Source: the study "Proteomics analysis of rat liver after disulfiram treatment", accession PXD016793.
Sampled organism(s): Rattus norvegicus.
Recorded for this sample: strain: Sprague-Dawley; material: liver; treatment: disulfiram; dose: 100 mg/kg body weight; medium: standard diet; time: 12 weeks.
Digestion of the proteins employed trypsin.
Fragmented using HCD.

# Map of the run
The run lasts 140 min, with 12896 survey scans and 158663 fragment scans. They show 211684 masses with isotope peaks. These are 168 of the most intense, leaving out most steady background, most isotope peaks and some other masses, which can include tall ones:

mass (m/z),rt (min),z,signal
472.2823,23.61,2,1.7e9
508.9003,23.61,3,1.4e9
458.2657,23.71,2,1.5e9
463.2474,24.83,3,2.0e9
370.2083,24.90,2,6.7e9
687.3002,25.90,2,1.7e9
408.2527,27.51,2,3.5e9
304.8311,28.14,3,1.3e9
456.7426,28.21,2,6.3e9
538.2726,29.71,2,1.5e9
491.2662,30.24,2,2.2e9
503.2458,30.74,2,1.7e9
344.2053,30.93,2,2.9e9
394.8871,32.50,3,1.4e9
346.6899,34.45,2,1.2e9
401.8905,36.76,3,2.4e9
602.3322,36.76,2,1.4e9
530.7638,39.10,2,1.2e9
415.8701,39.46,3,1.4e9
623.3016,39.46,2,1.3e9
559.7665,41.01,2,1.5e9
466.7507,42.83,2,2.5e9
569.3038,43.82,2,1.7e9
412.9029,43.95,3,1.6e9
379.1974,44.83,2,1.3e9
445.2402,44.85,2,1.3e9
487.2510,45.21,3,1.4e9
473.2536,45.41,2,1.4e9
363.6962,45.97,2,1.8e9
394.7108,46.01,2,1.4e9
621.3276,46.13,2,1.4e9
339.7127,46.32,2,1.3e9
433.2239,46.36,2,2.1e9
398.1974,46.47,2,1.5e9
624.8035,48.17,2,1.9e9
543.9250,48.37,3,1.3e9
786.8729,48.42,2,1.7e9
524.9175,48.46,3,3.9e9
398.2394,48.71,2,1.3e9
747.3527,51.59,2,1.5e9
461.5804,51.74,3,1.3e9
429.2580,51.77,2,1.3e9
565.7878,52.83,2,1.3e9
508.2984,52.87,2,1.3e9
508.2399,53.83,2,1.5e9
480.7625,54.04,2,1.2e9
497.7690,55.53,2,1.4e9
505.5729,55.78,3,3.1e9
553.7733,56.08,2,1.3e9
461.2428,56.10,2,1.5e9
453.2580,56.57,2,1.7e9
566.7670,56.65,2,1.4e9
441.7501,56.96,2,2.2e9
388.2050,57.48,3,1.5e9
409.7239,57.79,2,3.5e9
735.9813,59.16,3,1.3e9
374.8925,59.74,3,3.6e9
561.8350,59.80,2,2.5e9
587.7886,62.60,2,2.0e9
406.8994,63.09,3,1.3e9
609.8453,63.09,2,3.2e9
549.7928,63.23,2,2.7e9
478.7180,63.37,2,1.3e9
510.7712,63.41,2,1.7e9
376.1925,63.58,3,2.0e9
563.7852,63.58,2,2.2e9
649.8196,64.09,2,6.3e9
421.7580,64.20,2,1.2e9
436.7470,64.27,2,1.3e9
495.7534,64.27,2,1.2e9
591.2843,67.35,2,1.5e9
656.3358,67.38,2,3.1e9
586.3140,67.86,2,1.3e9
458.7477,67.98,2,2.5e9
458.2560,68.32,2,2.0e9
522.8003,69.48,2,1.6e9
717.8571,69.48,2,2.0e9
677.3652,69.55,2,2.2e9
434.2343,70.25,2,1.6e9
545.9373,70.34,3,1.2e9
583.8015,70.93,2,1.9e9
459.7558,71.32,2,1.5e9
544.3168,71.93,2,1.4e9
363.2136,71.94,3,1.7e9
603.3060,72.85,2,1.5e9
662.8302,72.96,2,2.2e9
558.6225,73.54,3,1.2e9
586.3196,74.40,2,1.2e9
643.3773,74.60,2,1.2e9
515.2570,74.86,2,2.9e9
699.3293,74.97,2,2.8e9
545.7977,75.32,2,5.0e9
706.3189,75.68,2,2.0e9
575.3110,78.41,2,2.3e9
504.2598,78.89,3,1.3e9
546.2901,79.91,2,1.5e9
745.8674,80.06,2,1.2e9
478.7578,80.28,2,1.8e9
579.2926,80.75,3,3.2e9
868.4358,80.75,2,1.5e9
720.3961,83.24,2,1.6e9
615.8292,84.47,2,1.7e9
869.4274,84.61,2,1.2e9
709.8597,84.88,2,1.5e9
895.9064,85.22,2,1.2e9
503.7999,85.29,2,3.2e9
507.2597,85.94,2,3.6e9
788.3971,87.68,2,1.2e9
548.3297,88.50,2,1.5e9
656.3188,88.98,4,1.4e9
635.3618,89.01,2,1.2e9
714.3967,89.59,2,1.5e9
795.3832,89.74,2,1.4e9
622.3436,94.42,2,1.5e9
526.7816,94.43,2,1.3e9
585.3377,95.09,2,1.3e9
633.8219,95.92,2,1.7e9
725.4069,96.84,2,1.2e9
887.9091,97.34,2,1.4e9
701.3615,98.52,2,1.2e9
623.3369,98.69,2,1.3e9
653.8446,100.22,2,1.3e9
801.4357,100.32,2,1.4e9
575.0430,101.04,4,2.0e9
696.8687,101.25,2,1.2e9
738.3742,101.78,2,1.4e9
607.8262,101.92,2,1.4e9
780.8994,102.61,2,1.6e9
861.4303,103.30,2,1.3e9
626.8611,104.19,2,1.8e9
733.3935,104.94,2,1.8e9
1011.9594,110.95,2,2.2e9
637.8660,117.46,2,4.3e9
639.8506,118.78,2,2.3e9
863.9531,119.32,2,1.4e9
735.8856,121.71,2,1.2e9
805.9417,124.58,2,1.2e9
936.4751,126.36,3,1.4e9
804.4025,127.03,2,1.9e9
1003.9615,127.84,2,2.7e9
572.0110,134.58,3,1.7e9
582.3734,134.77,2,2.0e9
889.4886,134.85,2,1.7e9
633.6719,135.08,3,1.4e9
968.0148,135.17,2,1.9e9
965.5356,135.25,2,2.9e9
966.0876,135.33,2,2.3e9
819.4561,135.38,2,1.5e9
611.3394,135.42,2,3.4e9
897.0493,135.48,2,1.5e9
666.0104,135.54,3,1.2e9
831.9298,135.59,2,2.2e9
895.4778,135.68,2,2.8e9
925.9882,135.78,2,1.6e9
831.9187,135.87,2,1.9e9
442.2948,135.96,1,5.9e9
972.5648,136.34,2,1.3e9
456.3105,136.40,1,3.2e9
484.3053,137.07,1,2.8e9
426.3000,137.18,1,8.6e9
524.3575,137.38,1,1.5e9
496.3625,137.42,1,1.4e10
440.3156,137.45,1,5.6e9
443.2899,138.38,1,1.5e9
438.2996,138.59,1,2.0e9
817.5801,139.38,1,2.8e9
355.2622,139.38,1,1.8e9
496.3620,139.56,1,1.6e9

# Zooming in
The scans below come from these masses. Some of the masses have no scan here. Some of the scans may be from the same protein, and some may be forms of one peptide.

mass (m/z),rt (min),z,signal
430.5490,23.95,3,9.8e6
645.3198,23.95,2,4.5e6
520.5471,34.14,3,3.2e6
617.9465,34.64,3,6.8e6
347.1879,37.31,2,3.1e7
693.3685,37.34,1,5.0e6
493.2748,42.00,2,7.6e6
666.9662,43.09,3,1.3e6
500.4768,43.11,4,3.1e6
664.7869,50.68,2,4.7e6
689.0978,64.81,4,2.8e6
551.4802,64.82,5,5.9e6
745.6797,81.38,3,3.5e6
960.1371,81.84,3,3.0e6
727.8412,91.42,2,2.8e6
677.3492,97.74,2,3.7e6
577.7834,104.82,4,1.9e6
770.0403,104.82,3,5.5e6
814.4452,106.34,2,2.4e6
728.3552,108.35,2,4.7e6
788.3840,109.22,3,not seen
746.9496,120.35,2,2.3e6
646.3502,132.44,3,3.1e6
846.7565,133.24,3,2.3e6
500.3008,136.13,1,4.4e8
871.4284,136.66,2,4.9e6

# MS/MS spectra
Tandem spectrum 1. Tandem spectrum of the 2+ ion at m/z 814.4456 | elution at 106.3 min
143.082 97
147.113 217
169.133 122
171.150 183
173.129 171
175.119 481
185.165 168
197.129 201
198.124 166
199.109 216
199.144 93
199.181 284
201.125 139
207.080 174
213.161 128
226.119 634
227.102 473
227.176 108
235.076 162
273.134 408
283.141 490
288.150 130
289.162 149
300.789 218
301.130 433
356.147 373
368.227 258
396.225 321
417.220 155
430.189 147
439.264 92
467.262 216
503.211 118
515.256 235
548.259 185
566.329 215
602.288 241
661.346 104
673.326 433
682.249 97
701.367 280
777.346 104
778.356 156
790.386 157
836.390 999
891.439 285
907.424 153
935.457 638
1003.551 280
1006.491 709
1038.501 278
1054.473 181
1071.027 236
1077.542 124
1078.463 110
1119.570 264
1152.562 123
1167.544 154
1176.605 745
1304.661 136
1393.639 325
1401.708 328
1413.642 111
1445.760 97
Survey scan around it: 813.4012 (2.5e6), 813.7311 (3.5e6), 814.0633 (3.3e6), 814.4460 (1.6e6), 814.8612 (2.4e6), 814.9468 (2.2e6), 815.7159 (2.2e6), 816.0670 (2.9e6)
Best hit: LLPQGLAVYASPENR (prob. 99%)
Source protein: Large ribosomal subunit protein bL9m (Mrpl9, Q641X9)
Annotation:
- y(1), 175.119
- y(2), 289.162
- y(4), 515.256
- y(5), 602.288
- y(6), 673.326
- y(7), 836.390
- y(8), 935.457
- y(9), 1006.491
- y(10), 1119.570
- y(11), 1176.605
- y(12), 1304.661
- y(13), 1401.708
- y(13)(2+), 701.367
- b(2), 227.176
- a(2), 199.181
- int(PQG), 283.141
- int(LPQG), 396.225
- int(PQGLA), 467.262
- int(PQGLAV), 566.329
Further peaks fit a co-eluting peptide: M(ox)SPEEFTEIMNQR, 2+, precursor 814.36. Ions: b(2) 235.076, y(3) 417.220, y(4) 548.259, y(5) 661.346, y(6) 790.386, y(7) 891.439, y(8) 1038.501, y(9) 1167.544, y(11) 1393.639

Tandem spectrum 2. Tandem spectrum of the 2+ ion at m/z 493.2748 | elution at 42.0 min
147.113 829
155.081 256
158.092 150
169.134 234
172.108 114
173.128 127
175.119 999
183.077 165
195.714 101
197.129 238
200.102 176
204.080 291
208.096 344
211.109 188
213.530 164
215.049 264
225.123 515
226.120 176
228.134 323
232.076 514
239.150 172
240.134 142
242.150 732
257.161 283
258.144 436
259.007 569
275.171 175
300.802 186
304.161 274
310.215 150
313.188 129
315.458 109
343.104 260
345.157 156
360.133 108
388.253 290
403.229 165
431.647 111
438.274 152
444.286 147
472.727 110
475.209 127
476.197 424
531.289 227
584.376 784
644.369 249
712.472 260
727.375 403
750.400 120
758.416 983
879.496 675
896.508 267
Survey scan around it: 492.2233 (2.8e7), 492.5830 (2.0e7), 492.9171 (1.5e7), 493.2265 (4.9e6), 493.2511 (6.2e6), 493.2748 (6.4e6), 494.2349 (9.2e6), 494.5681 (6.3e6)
Best hit: VQNLQVER (prob. 99%)
Source protein: Calmin (Clmn, A0A8I5ZQ75)
Annotation:
- y(1), 175.119
- y(2), 304.161
- y(3), 403.229
- y(4), 531.289
- y(5), 644.369
- y(6), 758.416
- b(2), 228.134
- y(1)-NH3, 158.092
- b(2)-NH3, 211.109

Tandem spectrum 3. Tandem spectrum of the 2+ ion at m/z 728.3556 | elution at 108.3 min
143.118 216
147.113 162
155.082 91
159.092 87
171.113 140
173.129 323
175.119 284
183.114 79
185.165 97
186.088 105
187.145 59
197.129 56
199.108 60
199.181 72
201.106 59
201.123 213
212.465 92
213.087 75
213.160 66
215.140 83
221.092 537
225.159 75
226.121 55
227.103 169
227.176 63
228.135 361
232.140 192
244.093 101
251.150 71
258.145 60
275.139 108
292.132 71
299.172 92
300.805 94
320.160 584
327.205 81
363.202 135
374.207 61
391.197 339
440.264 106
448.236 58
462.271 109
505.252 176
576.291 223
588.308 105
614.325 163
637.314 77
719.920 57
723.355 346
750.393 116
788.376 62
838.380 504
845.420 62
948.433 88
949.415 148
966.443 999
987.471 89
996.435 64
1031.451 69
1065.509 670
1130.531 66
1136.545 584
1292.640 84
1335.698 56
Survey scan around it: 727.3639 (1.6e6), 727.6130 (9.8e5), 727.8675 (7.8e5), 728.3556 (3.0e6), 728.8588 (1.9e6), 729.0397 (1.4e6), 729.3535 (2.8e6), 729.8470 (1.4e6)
Best hit: YGVAVQDFAGSWR (prob. 99%)
Source protein: Calmin (Clmn, A0A8I5ZQ75)
Annotation:
- y(1), 175.119
- y(3), 448.236
- y(4), 505.252
- y(5), 576.291
- y(6), 723.355
- y(7), 838.380
- y(8), 966.443
- y(9), 1065.509
- y(10), 1136.545
- y(12), 1292.640
- b(2), 221.092
- b(3), 320.160
- b(4), 391.197
- y(8)-H2O, 948.433
- y(8)-NH3, 949.415
- a(4), 363.202
- int(VA-CO), 143.118
- int(VA), 171.113
- int(VQ), 228.135
- int(QD), 244.093
- int(AVQ), 299.172
- int(GVAV), 327.205
- W immonium, 159.092

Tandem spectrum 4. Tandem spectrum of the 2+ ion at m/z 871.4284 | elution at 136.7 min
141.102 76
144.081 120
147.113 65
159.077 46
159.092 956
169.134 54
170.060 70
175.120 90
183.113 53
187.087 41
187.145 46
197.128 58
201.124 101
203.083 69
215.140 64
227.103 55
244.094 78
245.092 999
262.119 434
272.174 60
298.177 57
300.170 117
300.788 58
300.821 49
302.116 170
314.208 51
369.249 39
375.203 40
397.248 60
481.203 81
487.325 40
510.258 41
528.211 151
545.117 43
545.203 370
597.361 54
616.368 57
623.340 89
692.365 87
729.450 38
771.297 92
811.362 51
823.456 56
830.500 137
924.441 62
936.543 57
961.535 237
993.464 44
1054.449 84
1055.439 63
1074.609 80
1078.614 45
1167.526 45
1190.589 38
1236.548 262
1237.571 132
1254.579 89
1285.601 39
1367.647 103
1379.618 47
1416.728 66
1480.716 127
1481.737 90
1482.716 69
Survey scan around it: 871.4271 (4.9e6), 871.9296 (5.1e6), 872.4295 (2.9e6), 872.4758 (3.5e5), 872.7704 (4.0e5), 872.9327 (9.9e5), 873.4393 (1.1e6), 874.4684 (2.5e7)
Best hit: GADPGM(ox)PEPSVLSLLWG (prob. 99%)
Source protein: Mitochondrial import receptor subunit TOM7 homolog (Tomm7, D3ZMR1)
Annotation:
- y(2), 262.119
- y(3), 375.203
- b(3), 244.094
- b(6), 545.203
- b(8), 771.297
- b(11), 1054.449
- b(12), 1167.526
- b(13), 1254.579
- b(14), 1367.647
- b(15), 1480.716
- b(6)-CH4SO, 481.203
- b(13)-H2O, 1236.548
- b(15)-CH4SO, 1416.728
- int(PGM(ox)), 302.116
- int(LSL), 314.208
- int(PEPSV), 510.258
- int(PGM(ox)PE), 528.211
- int(PSVLSL), 597.361
- int(PEPSVL), 623.340
- W immonium, 159.092

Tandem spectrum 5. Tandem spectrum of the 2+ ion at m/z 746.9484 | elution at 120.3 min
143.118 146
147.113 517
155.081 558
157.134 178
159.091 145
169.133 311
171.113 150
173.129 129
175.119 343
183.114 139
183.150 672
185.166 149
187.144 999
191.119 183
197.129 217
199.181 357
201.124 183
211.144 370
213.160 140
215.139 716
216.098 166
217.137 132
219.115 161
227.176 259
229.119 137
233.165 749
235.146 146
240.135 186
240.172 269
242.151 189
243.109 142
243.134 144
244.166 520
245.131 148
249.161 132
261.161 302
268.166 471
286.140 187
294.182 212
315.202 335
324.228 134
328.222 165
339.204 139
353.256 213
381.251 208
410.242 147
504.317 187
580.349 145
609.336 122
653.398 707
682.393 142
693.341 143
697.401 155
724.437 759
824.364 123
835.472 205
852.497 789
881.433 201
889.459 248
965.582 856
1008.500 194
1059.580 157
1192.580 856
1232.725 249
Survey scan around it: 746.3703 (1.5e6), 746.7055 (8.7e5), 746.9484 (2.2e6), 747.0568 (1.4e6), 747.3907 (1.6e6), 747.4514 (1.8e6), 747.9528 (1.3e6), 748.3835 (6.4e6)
Best hit: FIGPILQAPAAVAPK (prob. 99%)
Source protein: Cytochrome P450, family 4, subfamily f, polypeptide 39 (Cyp4f17, A0A8J8Y394)
Annotation:
- y(1), 147.113
- y(2), 244.166
- y(3), 315.202
- y(7), 653.398
- y(8), 724.437
- y(9), 852.497
- y(10), 965.582
- y(13), 1232.725
- b(2), 261.161
- y(9)-NH3, 835.472
- a(2), 233.165
- int(APA), 240.135
- int(AAV), 242.151
- int(IGP), 268.166
- int(PIL), 324.228
- int(PAAV), 339.204
- int(IGPI), 381.251
- int(LQAP), 410.242

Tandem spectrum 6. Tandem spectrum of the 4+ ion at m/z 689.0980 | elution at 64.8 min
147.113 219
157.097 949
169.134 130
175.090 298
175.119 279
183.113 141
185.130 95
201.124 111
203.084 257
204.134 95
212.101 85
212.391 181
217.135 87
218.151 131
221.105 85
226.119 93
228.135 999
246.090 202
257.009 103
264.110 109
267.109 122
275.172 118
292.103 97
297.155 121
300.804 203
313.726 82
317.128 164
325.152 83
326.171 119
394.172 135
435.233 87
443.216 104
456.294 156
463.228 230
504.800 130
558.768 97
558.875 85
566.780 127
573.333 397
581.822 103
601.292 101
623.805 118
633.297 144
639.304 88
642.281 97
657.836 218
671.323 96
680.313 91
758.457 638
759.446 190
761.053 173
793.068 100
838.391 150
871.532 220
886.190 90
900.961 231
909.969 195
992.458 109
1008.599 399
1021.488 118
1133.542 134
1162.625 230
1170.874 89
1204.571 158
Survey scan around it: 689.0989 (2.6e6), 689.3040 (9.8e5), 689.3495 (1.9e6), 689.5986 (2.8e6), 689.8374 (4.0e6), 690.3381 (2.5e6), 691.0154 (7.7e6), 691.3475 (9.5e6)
Best hit: GVAM(ox)NPVEHPFGGGNHQHIGKPSTIR (prob. 90%)
Source protein: Large ribosomal subunit protein uL2 (Rpl8, P62919)
Annotation:
- y(1), 175.119
- y(5), 573.333
- y(7), 758.457
- y(8), 871.532
- y(9), 1008.599
- y(9)(2+), 504.800
- b(2), 157.097
- b(3), 228.135
- int(PVE), 326.171
- int(PVEH), 463.228

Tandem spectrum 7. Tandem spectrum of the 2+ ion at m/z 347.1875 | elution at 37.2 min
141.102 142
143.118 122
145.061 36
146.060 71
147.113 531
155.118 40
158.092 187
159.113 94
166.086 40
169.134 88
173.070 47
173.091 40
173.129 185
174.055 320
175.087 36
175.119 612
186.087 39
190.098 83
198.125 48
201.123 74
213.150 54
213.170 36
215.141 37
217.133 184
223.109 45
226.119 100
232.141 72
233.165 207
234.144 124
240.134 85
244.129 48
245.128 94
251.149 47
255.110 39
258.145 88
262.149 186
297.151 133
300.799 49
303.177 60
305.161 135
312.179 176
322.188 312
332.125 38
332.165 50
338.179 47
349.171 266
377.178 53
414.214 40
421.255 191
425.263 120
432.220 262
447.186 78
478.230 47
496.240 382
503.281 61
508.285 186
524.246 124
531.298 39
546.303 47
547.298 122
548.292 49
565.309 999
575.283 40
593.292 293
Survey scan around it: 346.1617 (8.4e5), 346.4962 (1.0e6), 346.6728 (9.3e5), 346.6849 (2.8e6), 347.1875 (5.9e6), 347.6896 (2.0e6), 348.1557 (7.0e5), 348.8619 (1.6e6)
Best hit: GAGSVFR (prob. 85%); or another sequence or form (prob. 15%)
Source protein: Large ribosomal subunit protein uL2 (Rpl8, P62919)
Annotation:
- y(1), 175.119
- y(2), 322.188
- y(3), 421.255
- y(4), 508.285
- y(5), 565.309
- b(3), 186.087
- y(2)-NH3, 305.161
- y(5)-H2O, 547.298
- b(4)-H2O, 255.110
- a(3), 158.092
- prec-H2O(2+), 338.179
- int(GSV-H2O), 226.119
- int(GSV), 244.129

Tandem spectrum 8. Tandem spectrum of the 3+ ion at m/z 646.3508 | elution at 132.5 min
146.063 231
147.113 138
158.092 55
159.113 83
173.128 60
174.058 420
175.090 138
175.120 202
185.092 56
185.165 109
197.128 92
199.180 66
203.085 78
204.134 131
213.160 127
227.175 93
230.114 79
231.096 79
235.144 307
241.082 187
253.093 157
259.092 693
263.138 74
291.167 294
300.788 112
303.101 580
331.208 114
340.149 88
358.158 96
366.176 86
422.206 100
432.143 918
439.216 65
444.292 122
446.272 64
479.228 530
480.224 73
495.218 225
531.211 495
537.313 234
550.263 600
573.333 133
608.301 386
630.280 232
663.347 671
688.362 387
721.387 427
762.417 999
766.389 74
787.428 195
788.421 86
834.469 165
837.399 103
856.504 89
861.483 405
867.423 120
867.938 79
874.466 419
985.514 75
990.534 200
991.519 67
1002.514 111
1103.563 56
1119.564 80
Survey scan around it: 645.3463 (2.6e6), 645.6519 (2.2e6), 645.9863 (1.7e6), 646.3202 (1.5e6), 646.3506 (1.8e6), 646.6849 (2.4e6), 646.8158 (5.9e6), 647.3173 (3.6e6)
Best hit: DHLELILTQSVDEIGVR (prob. 99%)
Source protein: Large ribosomal subunit protein bL9m (Mrpl9, Q641X9)
Annotation:
- y(1), 175.120
- y(3), 331.208
- y(4), 444.292
- y(5), 573.333
- y(6), 688.362
- y(7), 787.428
- y(8), 874.466
- y(9), 1002.514
- y(10), 1103.563
- b(2), 253.093
- b(3), 366.176
- b(4), 495.218
- b(5), 608.301
- b(6), 721.387
- b(7), 834.469
- y(1)-NH3, 158.092
- int(DEI-H2O), 340.149
- int(DEI), 358.158

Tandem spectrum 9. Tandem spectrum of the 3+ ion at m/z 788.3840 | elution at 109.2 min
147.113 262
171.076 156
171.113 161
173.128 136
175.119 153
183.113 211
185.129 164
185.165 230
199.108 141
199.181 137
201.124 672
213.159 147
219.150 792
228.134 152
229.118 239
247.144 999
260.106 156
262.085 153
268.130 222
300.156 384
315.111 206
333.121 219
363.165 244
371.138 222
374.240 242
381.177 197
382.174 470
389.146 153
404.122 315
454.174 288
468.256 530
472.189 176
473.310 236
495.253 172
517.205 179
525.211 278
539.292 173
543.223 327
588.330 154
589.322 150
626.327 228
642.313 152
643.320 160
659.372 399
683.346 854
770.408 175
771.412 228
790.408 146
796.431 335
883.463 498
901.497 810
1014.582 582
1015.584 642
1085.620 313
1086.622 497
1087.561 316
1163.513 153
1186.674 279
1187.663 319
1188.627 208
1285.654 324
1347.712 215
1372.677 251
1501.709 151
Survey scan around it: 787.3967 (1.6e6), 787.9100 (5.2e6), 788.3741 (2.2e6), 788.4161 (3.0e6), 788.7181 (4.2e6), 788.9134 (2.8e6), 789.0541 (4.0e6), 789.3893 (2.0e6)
Best hit: VFVC(cam)DQLESPTGFSLGSAPSHK (prob. 99%)
Source protein: Calmin (Clmn, A0A8I5ZQ75)
Annotation:
- y(1), 147.113
- y(4), 468.256
- y(5), 539.292
- y(6), 626.327
- y(7), 683.346
- y(8), 796.431
- y(9), 883.463
- y(11), 1087.561
- y(13), 1285.654
- y(14), 1372.677
- b(2), 247.144
- a(2), 219.150
- int(C(cam)DQ), 404.122
- int(C(cam)DQL), 517.205

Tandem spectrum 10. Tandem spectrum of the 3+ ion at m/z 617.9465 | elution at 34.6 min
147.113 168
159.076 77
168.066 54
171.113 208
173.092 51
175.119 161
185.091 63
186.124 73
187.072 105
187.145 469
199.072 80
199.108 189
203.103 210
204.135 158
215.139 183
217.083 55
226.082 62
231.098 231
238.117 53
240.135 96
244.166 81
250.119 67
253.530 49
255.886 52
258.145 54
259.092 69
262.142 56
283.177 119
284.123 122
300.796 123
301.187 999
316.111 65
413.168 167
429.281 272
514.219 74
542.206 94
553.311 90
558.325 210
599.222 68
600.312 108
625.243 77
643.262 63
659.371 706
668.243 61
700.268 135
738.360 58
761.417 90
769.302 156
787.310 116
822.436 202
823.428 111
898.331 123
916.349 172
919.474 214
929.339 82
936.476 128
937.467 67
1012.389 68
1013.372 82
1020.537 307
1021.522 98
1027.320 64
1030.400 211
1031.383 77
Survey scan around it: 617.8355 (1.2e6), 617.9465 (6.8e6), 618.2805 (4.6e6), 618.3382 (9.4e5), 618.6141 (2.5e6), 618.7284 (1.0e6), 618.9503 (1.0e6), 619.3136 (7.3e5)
Best hit: TPGEEEGSENYTEKPGK (prob. 98%)
Source protein: Calmin (Clmn, A0A8I5ZQ75)
Annotation:
- y(1), 147.113
- y(2), 204.135
- y(3), 301.187
- y(4), 429.281
- y(5), 558.325
- y(6), 659.371
- y(7), 822.436
- y(8), 936.476
- b(2), 199.108
- b(5), 514.219
- b(6), 643.262
- b(7), 700.268
- b(8), 787.310
- b(9), 916.349
- b(10), 1030.400
- y(2)-H2O, 186.124
- y(3)-H2O, 283.177
- b(3)-H2O, 238.117
- b(6)-H2O, 625.243
- b(8)-H2O, 769.302
- b(9)-H2O, 898.331
- b(10)-H2O, 1012.389
- b(10)-NH3, 1013.372
- a(2), 171.113
- int(GE-CO), 159.076
- int(GE), 187.072
- int(SE-H2O), 199.072
- int(TE-CO), 203.103
- int(SE), 217.083
- int(TE), 231.098
- int(EK-H2O), 240.135
- int(EK), 258.145
- int(EE), 259.092
- int(PGE), 284.123
- int(PGEE), 413.168
- int(PGEEE), 542.206

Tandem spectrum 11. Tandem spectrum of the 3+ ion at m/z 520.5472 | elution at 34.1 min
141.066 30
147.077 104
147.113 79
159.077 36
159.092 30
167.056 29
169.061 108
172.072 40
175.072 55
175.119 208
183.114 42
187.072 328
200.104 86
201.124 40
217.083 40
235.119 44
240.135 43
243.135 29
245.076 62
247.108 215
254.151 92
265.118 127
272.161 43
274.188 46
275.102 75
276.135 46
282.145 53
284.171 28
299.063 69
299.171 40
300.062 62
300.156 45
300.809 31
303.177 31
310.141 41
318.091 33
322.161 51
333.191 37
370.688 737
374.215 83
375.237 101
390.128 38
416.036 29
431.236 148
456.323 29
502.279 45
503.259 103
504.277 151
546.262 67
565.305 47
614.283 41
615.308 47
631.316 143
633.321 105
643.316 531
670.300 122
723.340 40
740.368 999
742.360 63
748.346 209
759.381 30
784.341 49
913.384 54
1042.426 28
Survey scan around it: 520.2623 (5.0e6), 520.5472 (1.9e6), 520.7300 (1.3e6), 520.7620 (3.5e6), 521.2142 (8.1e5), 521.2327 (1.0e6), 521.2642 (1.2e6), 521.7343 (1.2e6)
Best hit: SSDDLEENPC(cam)EHK (prob. 90%)
Source protein: Calmin (Clmn, A0A8I5ZQ75)
Annotation:
- y(1), 147.113
- y(2), 284.171
- y(5), 670.300
- y(6), 784.341
- y(7), 913.384
- y(8), 1042.426
- b(2), 175.072
- a(2), 147.077
Further peaks fit a co-eluting peptide: EGIPPDQQR, 2+, precursor 520.26. Ions: y(1) 175.119, b(2) 187.072, b(3) 300.156, y(2) 303.177, y(3) 431.236, y(4) 546.262, y(5) 643.316, y(6) 740.368

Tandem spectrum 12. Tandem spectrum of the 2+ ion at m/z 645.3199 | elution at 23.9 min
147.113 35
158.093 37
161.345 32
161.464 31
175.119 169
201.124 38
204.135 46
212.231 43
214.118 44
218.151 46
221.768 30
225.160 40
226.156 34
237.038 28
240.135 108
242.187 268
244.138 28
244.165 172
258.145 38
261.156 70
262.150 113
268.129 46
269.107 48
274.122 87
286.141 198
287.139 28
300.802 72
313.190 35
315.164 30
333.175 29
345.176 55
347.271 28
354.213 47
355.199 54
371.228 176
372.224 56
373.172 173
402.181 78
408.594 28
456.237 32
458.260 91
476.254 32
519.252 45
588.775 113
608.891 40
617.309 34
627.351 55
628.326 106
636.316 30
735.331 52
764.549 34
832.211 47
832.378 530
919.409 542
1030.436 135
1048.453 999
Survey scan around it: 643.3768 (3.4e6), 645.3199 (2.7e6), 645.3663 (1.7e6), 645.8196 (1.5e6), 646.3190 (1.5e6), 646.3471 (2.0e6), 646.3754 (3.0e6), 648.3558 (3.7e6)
Best hit: IKESPSEQESR (prob. 99%)
Source protein: Calmin (Clmn, A0A8I5ZQ75)
Annotation:
- y(1), 175.119
- y(2), 262.150
- y(4), 519.252
- y(6), 735.331
- y(7), 832.378
- y(8), 919.409
- y(9), 1048.453
- y(10)(2+), 588.775
- b(2), 242.187
- b(3), 371.228
- b(4), 458.260
- y(1)-NH3, 158.093
- y(2)-H2O, 244.138
- y(9)-H2O, 1030.436
- b(2)-NH3, 225.160
- prec-H2O(2+), 636.316
- int(KE-H2O), 240.135
- int(KE), 258.145
- int(KES), 345.176

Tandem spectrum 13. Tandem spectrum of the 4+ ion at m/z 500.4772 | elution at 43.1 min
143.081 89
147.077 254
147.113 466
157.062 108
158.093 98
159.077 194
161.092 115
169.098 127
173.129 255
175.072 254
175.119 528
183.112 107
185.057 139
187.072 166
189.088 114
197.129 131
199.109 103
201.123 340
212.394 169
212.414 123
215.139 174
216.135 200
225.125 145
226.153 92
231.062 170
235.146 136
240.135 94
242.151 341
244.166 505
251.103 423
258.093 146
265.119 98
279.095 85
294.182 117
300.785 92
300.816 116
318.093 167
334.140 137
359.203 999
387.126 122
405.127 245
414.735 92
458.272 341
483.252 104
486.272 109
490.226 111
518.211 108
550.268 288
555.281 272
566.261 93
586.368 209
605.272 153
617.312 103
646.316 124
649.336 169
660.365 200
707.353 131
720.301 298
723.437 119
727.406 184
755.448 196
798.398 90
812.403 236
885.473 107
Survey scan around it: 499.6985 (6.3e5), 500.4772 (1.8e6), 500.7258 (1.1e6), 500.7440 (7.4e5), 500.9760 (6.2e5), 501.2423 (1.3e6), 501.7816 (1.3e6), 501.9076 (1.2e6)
Best hit: SSDDLEENPC(cam)EHKVPSR (prob. 99%)
Source protein: Calmin (Clmn, A0A8I5ZQ75)
Annotation:
- y(1), 175.119
- y(3), 359.203
- y(4), 458.272
- y(5), 586.368
- y(9)(2+), 555.281
- b(2), 175.072
- b(4), 405.127
- b(5), 518.211
- y(1)-NH3, 158.093
- b(2)-H2O, 157.062
- a(2), 147.077
- int(SDD), 318.093

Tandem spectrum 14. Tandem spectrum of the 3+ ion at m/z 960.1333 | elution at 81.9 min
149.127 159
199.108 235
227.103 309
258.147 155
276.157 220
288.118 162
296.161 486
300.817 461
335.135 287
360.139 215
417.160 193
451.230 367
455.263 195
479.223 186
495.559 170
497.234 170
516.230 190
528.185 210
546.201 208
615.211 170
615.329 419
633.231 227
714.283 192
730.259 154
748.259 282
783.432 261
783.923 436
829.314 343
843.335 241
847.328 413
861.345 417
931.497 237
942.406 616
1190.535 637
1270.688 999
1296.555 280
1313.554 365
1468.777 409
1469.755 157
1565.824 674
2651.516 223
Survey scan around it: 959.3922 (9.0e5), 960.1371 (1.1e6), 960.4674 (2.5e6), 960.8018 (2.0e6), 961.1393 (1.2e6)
Best hit: ENGPVESQQSQEPPTPELSTKPLEEK (prob. 90%)
Source protein: Calmin (Clmn, A0A8I5ZQ75)
Annotation:
- y(2), 276.157
- y(5), 615.329
- y(8), 931.497
- y(11), 1270.688
- y(13), 1468.777
- y(14), 1565.824
- y(14)(2+), 783.432
- b(5), 497.234
- b(12), 1313.554
- y(2)-H2O, 258.147
- b(5)-H2O, 479.223
- b(12)-NH3, 1296.555
- int(PPT), 296.161

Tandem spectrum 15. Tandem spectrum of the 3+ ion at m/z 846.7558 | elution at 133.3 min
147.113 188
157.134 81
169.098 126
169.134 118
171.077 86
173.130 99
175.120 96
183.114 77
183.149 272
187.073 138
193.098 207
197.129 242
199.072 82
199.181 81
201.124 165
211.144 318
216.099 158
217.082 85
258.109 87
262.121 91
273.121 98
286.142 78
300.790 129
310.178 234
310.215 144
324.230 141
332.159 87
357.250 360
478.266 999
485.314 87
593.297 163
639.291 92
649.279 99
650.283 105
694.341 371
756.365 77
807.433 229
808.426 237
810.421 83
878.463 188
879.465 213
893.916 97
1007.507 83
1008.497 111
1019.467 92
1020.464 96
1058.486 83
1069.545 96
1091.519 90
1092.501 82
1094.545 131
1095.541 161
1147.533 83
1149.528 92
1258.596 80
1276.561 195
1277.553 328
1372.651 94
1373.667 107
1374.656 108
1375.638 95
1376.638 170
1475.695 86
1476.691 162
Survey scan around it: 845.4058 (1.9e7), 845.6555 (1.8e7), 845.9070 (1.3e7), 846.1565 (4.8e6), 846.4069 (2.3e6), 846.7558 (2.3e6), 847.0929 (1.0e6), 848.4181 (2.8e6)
Best hit: VPLLTVEPM(ox)DKDDYFEC(cam)IPLK (prob. 90%)
Source protein: Calmin (Clmn, A0A8I5ZQ75)
Annotation:
- y(1), 147.113
- y(3), 357.250
- y(8), 1069.545
- y(14)(2+), 893.916
- y(17)(2+), 1058.486
- b(2), 197.129
- b(3), 310.215
- b(18)(2+), 1091.519
- a(2), 169.134

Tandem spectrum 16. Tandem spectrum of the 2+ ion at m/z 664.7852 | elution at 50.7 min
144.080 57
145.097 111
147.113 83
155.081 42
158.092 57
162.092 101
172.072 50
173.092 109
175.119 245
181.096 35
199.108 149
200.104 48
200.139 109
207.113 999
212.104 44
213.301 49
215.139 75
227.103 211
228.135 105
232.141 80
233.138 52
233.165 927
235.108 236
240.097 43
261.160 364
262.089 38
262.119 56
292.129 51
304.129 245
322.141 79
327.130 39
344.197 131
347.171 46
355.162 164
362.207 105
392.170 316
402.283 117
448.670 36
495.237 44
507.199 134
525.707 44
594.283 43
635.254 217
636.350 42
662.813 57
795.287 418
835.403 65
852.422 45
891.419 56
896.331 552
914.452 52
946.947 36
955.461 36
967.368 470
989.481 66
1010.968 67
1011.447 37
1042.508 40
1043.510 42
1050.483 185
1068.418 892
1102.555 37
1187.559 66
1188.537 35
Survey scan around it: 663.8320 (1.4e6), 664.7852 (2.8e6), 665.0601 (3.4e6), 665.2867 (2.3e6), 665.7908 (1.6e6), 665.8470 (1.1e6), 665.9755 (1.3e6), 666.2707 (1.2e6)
Best hit: FLTATC(cam)QDC(cam)GR (prob. 90%)
Source protein: Serine protease hepsin (Hpn, Q05511)
Annotation:
- y(1), 175.119
- y(2), 232.141
- y(3), 392.170
- y(4), 507.199
- y(5), 635.254
- y(6), 795.287
- y(7), 896.331
- y(7)(2+), 448.670
- y(8), 967.368
- y(9), 1068.418
- b(2), 261.160
- b(3), 362.207
- y(1)-NH3, 158.092
- y(9)-H2O(2+), 525.707
- b(3)-H2O, 344.197
- a(2), 233.165
- int(TA-CO), 145.097
- int(TA-H2O), 155.081
- int(TA), 173.092
- int(LT), 215.139

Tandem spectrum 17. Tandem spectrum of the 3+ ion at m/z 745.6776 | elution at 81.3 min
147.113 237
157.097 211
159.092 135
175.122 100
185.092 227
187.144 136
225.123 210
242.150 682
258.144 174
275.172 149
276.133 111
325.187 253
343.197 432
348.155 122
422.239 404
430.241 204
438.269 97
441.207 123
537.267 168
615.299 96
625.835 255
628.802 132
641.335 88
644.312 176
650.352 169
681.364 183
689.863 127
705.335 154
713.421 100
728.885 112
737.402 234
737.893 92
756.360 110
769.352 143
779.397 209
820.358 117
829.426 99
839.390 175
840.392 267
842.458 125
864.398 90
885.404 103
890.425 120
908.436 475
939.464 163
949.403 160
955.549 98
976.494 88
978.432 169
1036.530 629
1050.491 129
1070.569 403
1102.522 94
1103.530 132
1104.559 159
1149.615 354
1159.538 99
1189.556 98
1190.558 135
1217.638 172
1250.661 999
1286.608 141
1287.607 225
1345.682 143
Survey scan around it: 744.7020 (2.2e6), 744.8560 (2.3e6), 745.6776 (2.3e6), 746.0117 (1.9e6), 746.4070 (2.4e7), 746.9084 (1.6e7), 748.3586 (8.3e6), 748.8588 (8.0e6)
Best hit: unassigned

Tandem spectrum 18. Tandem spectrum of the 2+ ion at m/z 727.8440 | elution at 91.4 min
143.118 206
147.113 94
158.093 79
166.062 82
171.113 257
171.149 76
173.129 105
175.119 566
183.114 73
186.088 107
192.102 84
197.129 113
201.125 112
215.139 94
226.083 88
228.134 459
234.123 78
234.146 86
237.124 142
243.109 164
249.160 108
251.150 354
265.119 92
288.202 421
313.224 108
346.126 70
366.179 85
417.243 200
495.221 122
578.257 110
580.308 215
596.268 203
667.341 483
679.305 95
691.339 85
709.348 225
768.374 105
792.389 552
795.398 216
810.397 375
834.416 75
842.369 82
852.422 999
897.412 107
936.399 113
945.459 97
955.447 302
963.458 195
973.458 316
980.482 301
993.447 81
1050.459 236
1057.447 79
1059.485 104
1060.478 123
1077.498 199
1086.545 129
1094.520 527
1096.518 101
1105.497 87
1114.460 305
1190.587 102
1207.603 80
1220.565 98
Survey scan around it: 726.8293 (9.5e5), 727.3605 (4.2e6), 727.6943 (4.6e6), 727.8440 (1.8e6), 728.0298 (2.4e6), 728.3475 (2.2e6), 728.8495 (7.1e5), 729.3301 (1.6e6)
Best hit: VAGLGC(cam)EEM(ox)GFLR (prob. 99%)
Source protein: Serine protease hepsin (Hpn, Q05511)
Annotation:
- y(1), 175.119
- y(2), 288.202
- y(6), 768.374
- y(7), 897.412
- y(8), 1057.447
- y(9), 1114.460
- b(2), 171.113
- b(3), 228.134
- y(1)-NH3, 158.093
- y(8)-CH4SO, 993.447
- y(11)-CH4SO, 1220.565
- a(2), 143.118
Further peaks fit a co-eluting peptide: LHDETLTYLNQGQSYEIR, 3+, precursor 727.36. Ions: b(2) 251.150, b(3) 366.179, y(3) 417.243, b(4) 495.221, y(4) 580.308, b(5) 596.268, y(5) 667.341, b(6) 709.348, y(6) 795.398, b(7) 810.397, y(7) 852.422, b(8) 973.458, y(8) 980.482, b(9) 1086.545, y(9) 1094.520, y(10) 1207.603

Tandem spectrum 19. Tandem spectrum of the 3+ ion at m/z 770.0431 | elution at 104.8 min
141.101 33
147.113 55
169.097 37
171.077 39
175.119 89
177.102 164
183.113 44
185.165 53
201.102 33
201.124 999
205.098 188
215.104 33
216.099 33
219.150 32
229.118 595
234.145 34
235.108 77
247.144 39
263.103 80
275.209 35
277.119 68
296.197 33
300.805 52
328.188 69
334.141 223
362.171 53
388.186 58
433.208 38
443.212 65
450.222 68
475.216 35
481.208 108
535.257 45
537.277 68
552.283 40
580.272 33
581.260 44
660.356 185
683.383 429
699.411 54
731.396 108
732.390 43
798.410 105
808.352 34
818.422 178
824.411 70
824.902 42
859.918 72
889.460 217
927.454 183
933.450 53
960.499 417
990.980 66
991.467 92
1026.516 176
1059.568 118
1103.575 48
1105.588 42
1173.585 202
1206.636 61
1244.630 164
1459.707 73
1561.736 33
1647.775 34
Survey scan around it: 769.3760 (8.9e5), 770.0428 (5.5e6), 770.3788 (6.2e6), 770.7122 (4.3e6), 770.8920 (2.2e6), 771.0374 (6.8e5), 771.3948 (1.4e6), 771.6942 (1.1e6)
Best hit: DLVDFASTSQAFVEDPSSHKK (prob. 99%)
Source protein: Calmin (Clmn, A0A8I5ZQ75)
Annotation:
- y(1), 147.113
- y(2), 275.209
- y(6), 683.383
- y(7), 798.410
- y(8), 927.454
- y(9), 1026.516
- y(10), 1173.585
- y(11), 1244.630
- y(13), 1459.707
- y(15), 1647.775
- y(15)(2+), 824.411
- y(16)(2+), 859.918
- y(17)(2+), 933.450
- y(18)(2+), 990.980
- b(2), 229.118
- b(3), 328.188
- b(4), 443.212
- a(2), 201.124
- int(VD), 215.104
- int(SQ), 216.099
- int(FV-CO), 219.150
- int(DF-CO), 235.108
- int(FV), 247.144
- int(DF), 263.103
- int(DFA), 334.141
- int(VDF), 362.171
- int(VDFA), 433.208
- int(PSSHK), 537.277

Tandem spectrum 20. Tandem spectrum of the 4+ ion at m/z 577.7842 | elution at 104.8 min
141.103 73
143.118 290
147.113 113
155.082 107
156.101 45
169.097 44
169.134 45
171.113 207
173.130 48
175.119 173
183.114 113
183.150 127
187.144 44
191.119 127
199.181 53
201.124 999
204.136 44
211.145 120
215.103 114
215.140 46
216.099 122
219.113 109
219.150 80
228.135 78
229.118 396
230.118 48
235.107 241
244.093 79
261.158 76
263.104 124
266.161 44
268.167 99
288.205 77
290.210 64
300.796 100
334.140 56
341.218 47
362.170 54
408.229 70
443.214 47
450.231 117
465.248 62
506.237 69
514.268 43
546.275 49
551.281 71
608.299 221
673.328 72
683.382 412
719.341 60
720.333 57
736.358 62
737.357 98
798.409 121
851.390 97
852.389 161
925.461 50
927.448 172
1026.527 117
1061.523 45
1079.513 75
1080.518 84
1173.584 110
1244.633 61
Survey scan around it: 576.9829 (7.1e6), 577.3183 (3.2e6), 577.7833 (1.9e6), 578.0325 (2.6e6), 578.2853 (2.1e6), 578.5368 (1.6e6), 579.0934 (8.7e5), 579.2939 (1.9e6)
Same neutral mass as scan 19, in a different charge state and at about the same time. Shared peaks include that scan's b(4), y(1), y(6), y(7), y(8), y(9), y(10) and y(11).
Best hit: DLVDFASTSQAFVEDPSSHKK (prob. 90%)
Source protein: Calmin (Clmn, A0A8I5ZQ75)
Annotation:
- y(1), 147.113
- y(6), 683.382
- y(7), 798.409
- y(8), 927.448
- y(9), 1026.527
- y(10), 1173.584
- y(11), 1244.633
- b(2), 229.118
- b(4), 443.214
- a(2), 201.124
- int(DFA), 334.140
- int(VDF), 362.170
Further peaks fit a co-eluting peptide: AVLGPLVGAVDQGTSSTR, 3+, precursor 576.65. Ions: b(2) 171.113, y(1) 175.119, b(4) 341.218, y(4) 450.231, y(5) 551.281, y(6) 608.299, y(7) 736.358, y(8) 851.390

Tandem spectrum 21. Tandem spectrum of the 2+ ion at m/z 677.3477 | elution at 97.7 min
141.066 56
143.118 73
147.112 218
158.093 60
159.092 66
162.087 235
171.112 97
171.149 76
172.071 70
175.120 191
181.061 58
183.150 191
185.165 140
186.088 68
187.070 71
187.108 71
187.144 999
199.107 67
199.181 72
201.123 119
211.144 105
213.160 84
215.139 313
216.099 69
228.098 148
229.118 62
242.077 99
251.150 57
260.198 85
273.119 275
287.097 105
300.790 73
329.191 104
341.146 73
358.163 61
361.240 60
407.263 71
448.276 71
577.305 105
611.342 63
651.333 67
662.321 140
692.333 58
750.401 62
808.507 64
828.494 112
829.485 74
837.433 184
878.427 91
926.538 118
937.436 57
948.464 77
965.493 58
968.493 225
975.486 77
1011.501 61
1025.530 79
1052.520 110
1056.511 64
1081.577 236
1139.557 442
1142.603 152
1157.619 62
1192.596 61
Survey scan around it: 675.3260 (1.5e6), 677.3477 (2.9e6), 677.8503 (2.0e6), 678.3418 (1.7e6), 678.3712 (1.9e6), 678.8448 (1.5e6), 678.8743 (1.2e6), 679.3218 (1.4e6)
Best hit: TLSSQSVDEFLK (prob. 99%)
Source protein: Cytochrome P450, family 4, subfamily f, polypeptide 39 (Cyp4f17, A0A8J8Y394)
Annotation:
- y(1), 147.112
- y(2), 260.198
- y(3), 407.263
- y(5), 651.333
- y(6), 750.401
- y(7), 837.433
- y(8), 965.493
- y(9), 1052.520
- y(10), 1139.557
- b(2), 215.139
- y(8)-NH3, 948.464
- a(2), 187.144

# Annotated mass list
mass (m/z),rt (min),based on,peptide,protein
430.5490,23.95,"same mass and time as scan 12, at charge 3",IKESPSEQESR,Clmn
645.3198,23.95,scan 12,IKESPSEQESR,Clmn
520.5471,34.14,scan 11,SSDDLEENPC(cam)EHK,Clmn
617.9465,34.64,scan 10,TPGEEEGSENYTEKPGK,Clmn
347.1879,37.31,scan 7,GAGSVFR,Rpl8
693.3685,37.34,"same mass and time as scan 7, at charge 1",GAGSVFR,Rpl8
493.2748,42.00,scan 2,VQNLQVER,Clmn
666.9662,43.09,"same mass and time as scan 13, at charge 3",SSDDLEENPC(cam)EHKVPSR,Clmn
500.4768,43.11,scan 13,SSDDLEENPC(cam)EHKVPSR,Clmn
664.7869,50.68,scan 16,FLTATC(cam)QDC(cam)GR,Hpn
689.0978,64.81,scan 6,GVAM(ox)NPVEHPFGGGNHQHIGKPSTIR,Rpl8
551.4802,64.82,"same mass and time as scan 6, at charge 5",GVAM(ox)NPVEHPFGGGNHQHIGKPSTIR,Rpl8
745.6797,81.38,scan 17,no label,-
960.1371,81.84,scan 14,ENGPVESQQSQEPPTPELSTKPLEEK,Clmn
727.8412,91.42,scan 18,VAGLGC(cam)EEM(ox)GFLR,Hpn
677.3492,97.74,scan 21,TLSSQSVDEFLK,Cyp4f17
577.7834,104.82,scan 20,DLVDFASTSQAFVEDPSSHKK,Clmn
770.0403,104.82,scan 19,DLVDFASTSQAFVEDPSSHKK,Clmn
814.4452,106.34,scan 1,LLPQGLAVYASPENR,Mrpl9
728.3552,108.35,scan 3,YGVAVQDFAGSWR,Clmn
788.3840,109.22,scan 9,VFVC(cam)DQLESPTGFSLGSAPSHK,Clmn
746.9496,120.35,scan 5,FIGPILQAPAAVAPK,Cyp4f17
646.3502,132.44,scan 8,DHLELILTQSVDEIGVR,Mrpl9
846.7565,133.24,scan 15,VPLLTVEPM(ox)DKDDYFEC(cam)IPLK,Clmn
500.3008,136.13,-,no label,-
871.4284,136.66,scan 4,GADPGM(ox)PEPSVLSLLWG,Tomm7

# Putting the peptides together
- Scans 1 and 8: 2 peptides of Large ribosomal subunit protein bL9m (Mrpl9, Q641X9). These scans cover residues 89-105 and 120-134 of its 262 residues.
- Scans 2, 3, 9, 10, 11, 12, 13, 14, 15, 19 and 20: 10 peptides of Calmin (Clmn, A0A8I5ZQ75). These scans cover residues 23-30, 204-216, 314-324, 350-371, 551-571, 578-615, 847-872 and 905-921 of its 1079 residues.
- Scans 5 and 21: 2 peptides of Cytochrome P450, family 4, subfamily f, polypeptide 39 (Cyp4f17, A0A8J8Y394). These scans cover residues 106-120 and 277-288 of its 543 residues.
- Scans 6 and 7: 2 peptides of Large ribosomal subunit protein uL2 (Rpl8, P62919). These scans cover residues 11-17 and 201-226 of its 257 residues.
- Scans 16 and 18: 2 peptides of Serine protease hepsin (Hpn, Q05511). These scans cover residues 84-96 and 144-154 of its 416 residues.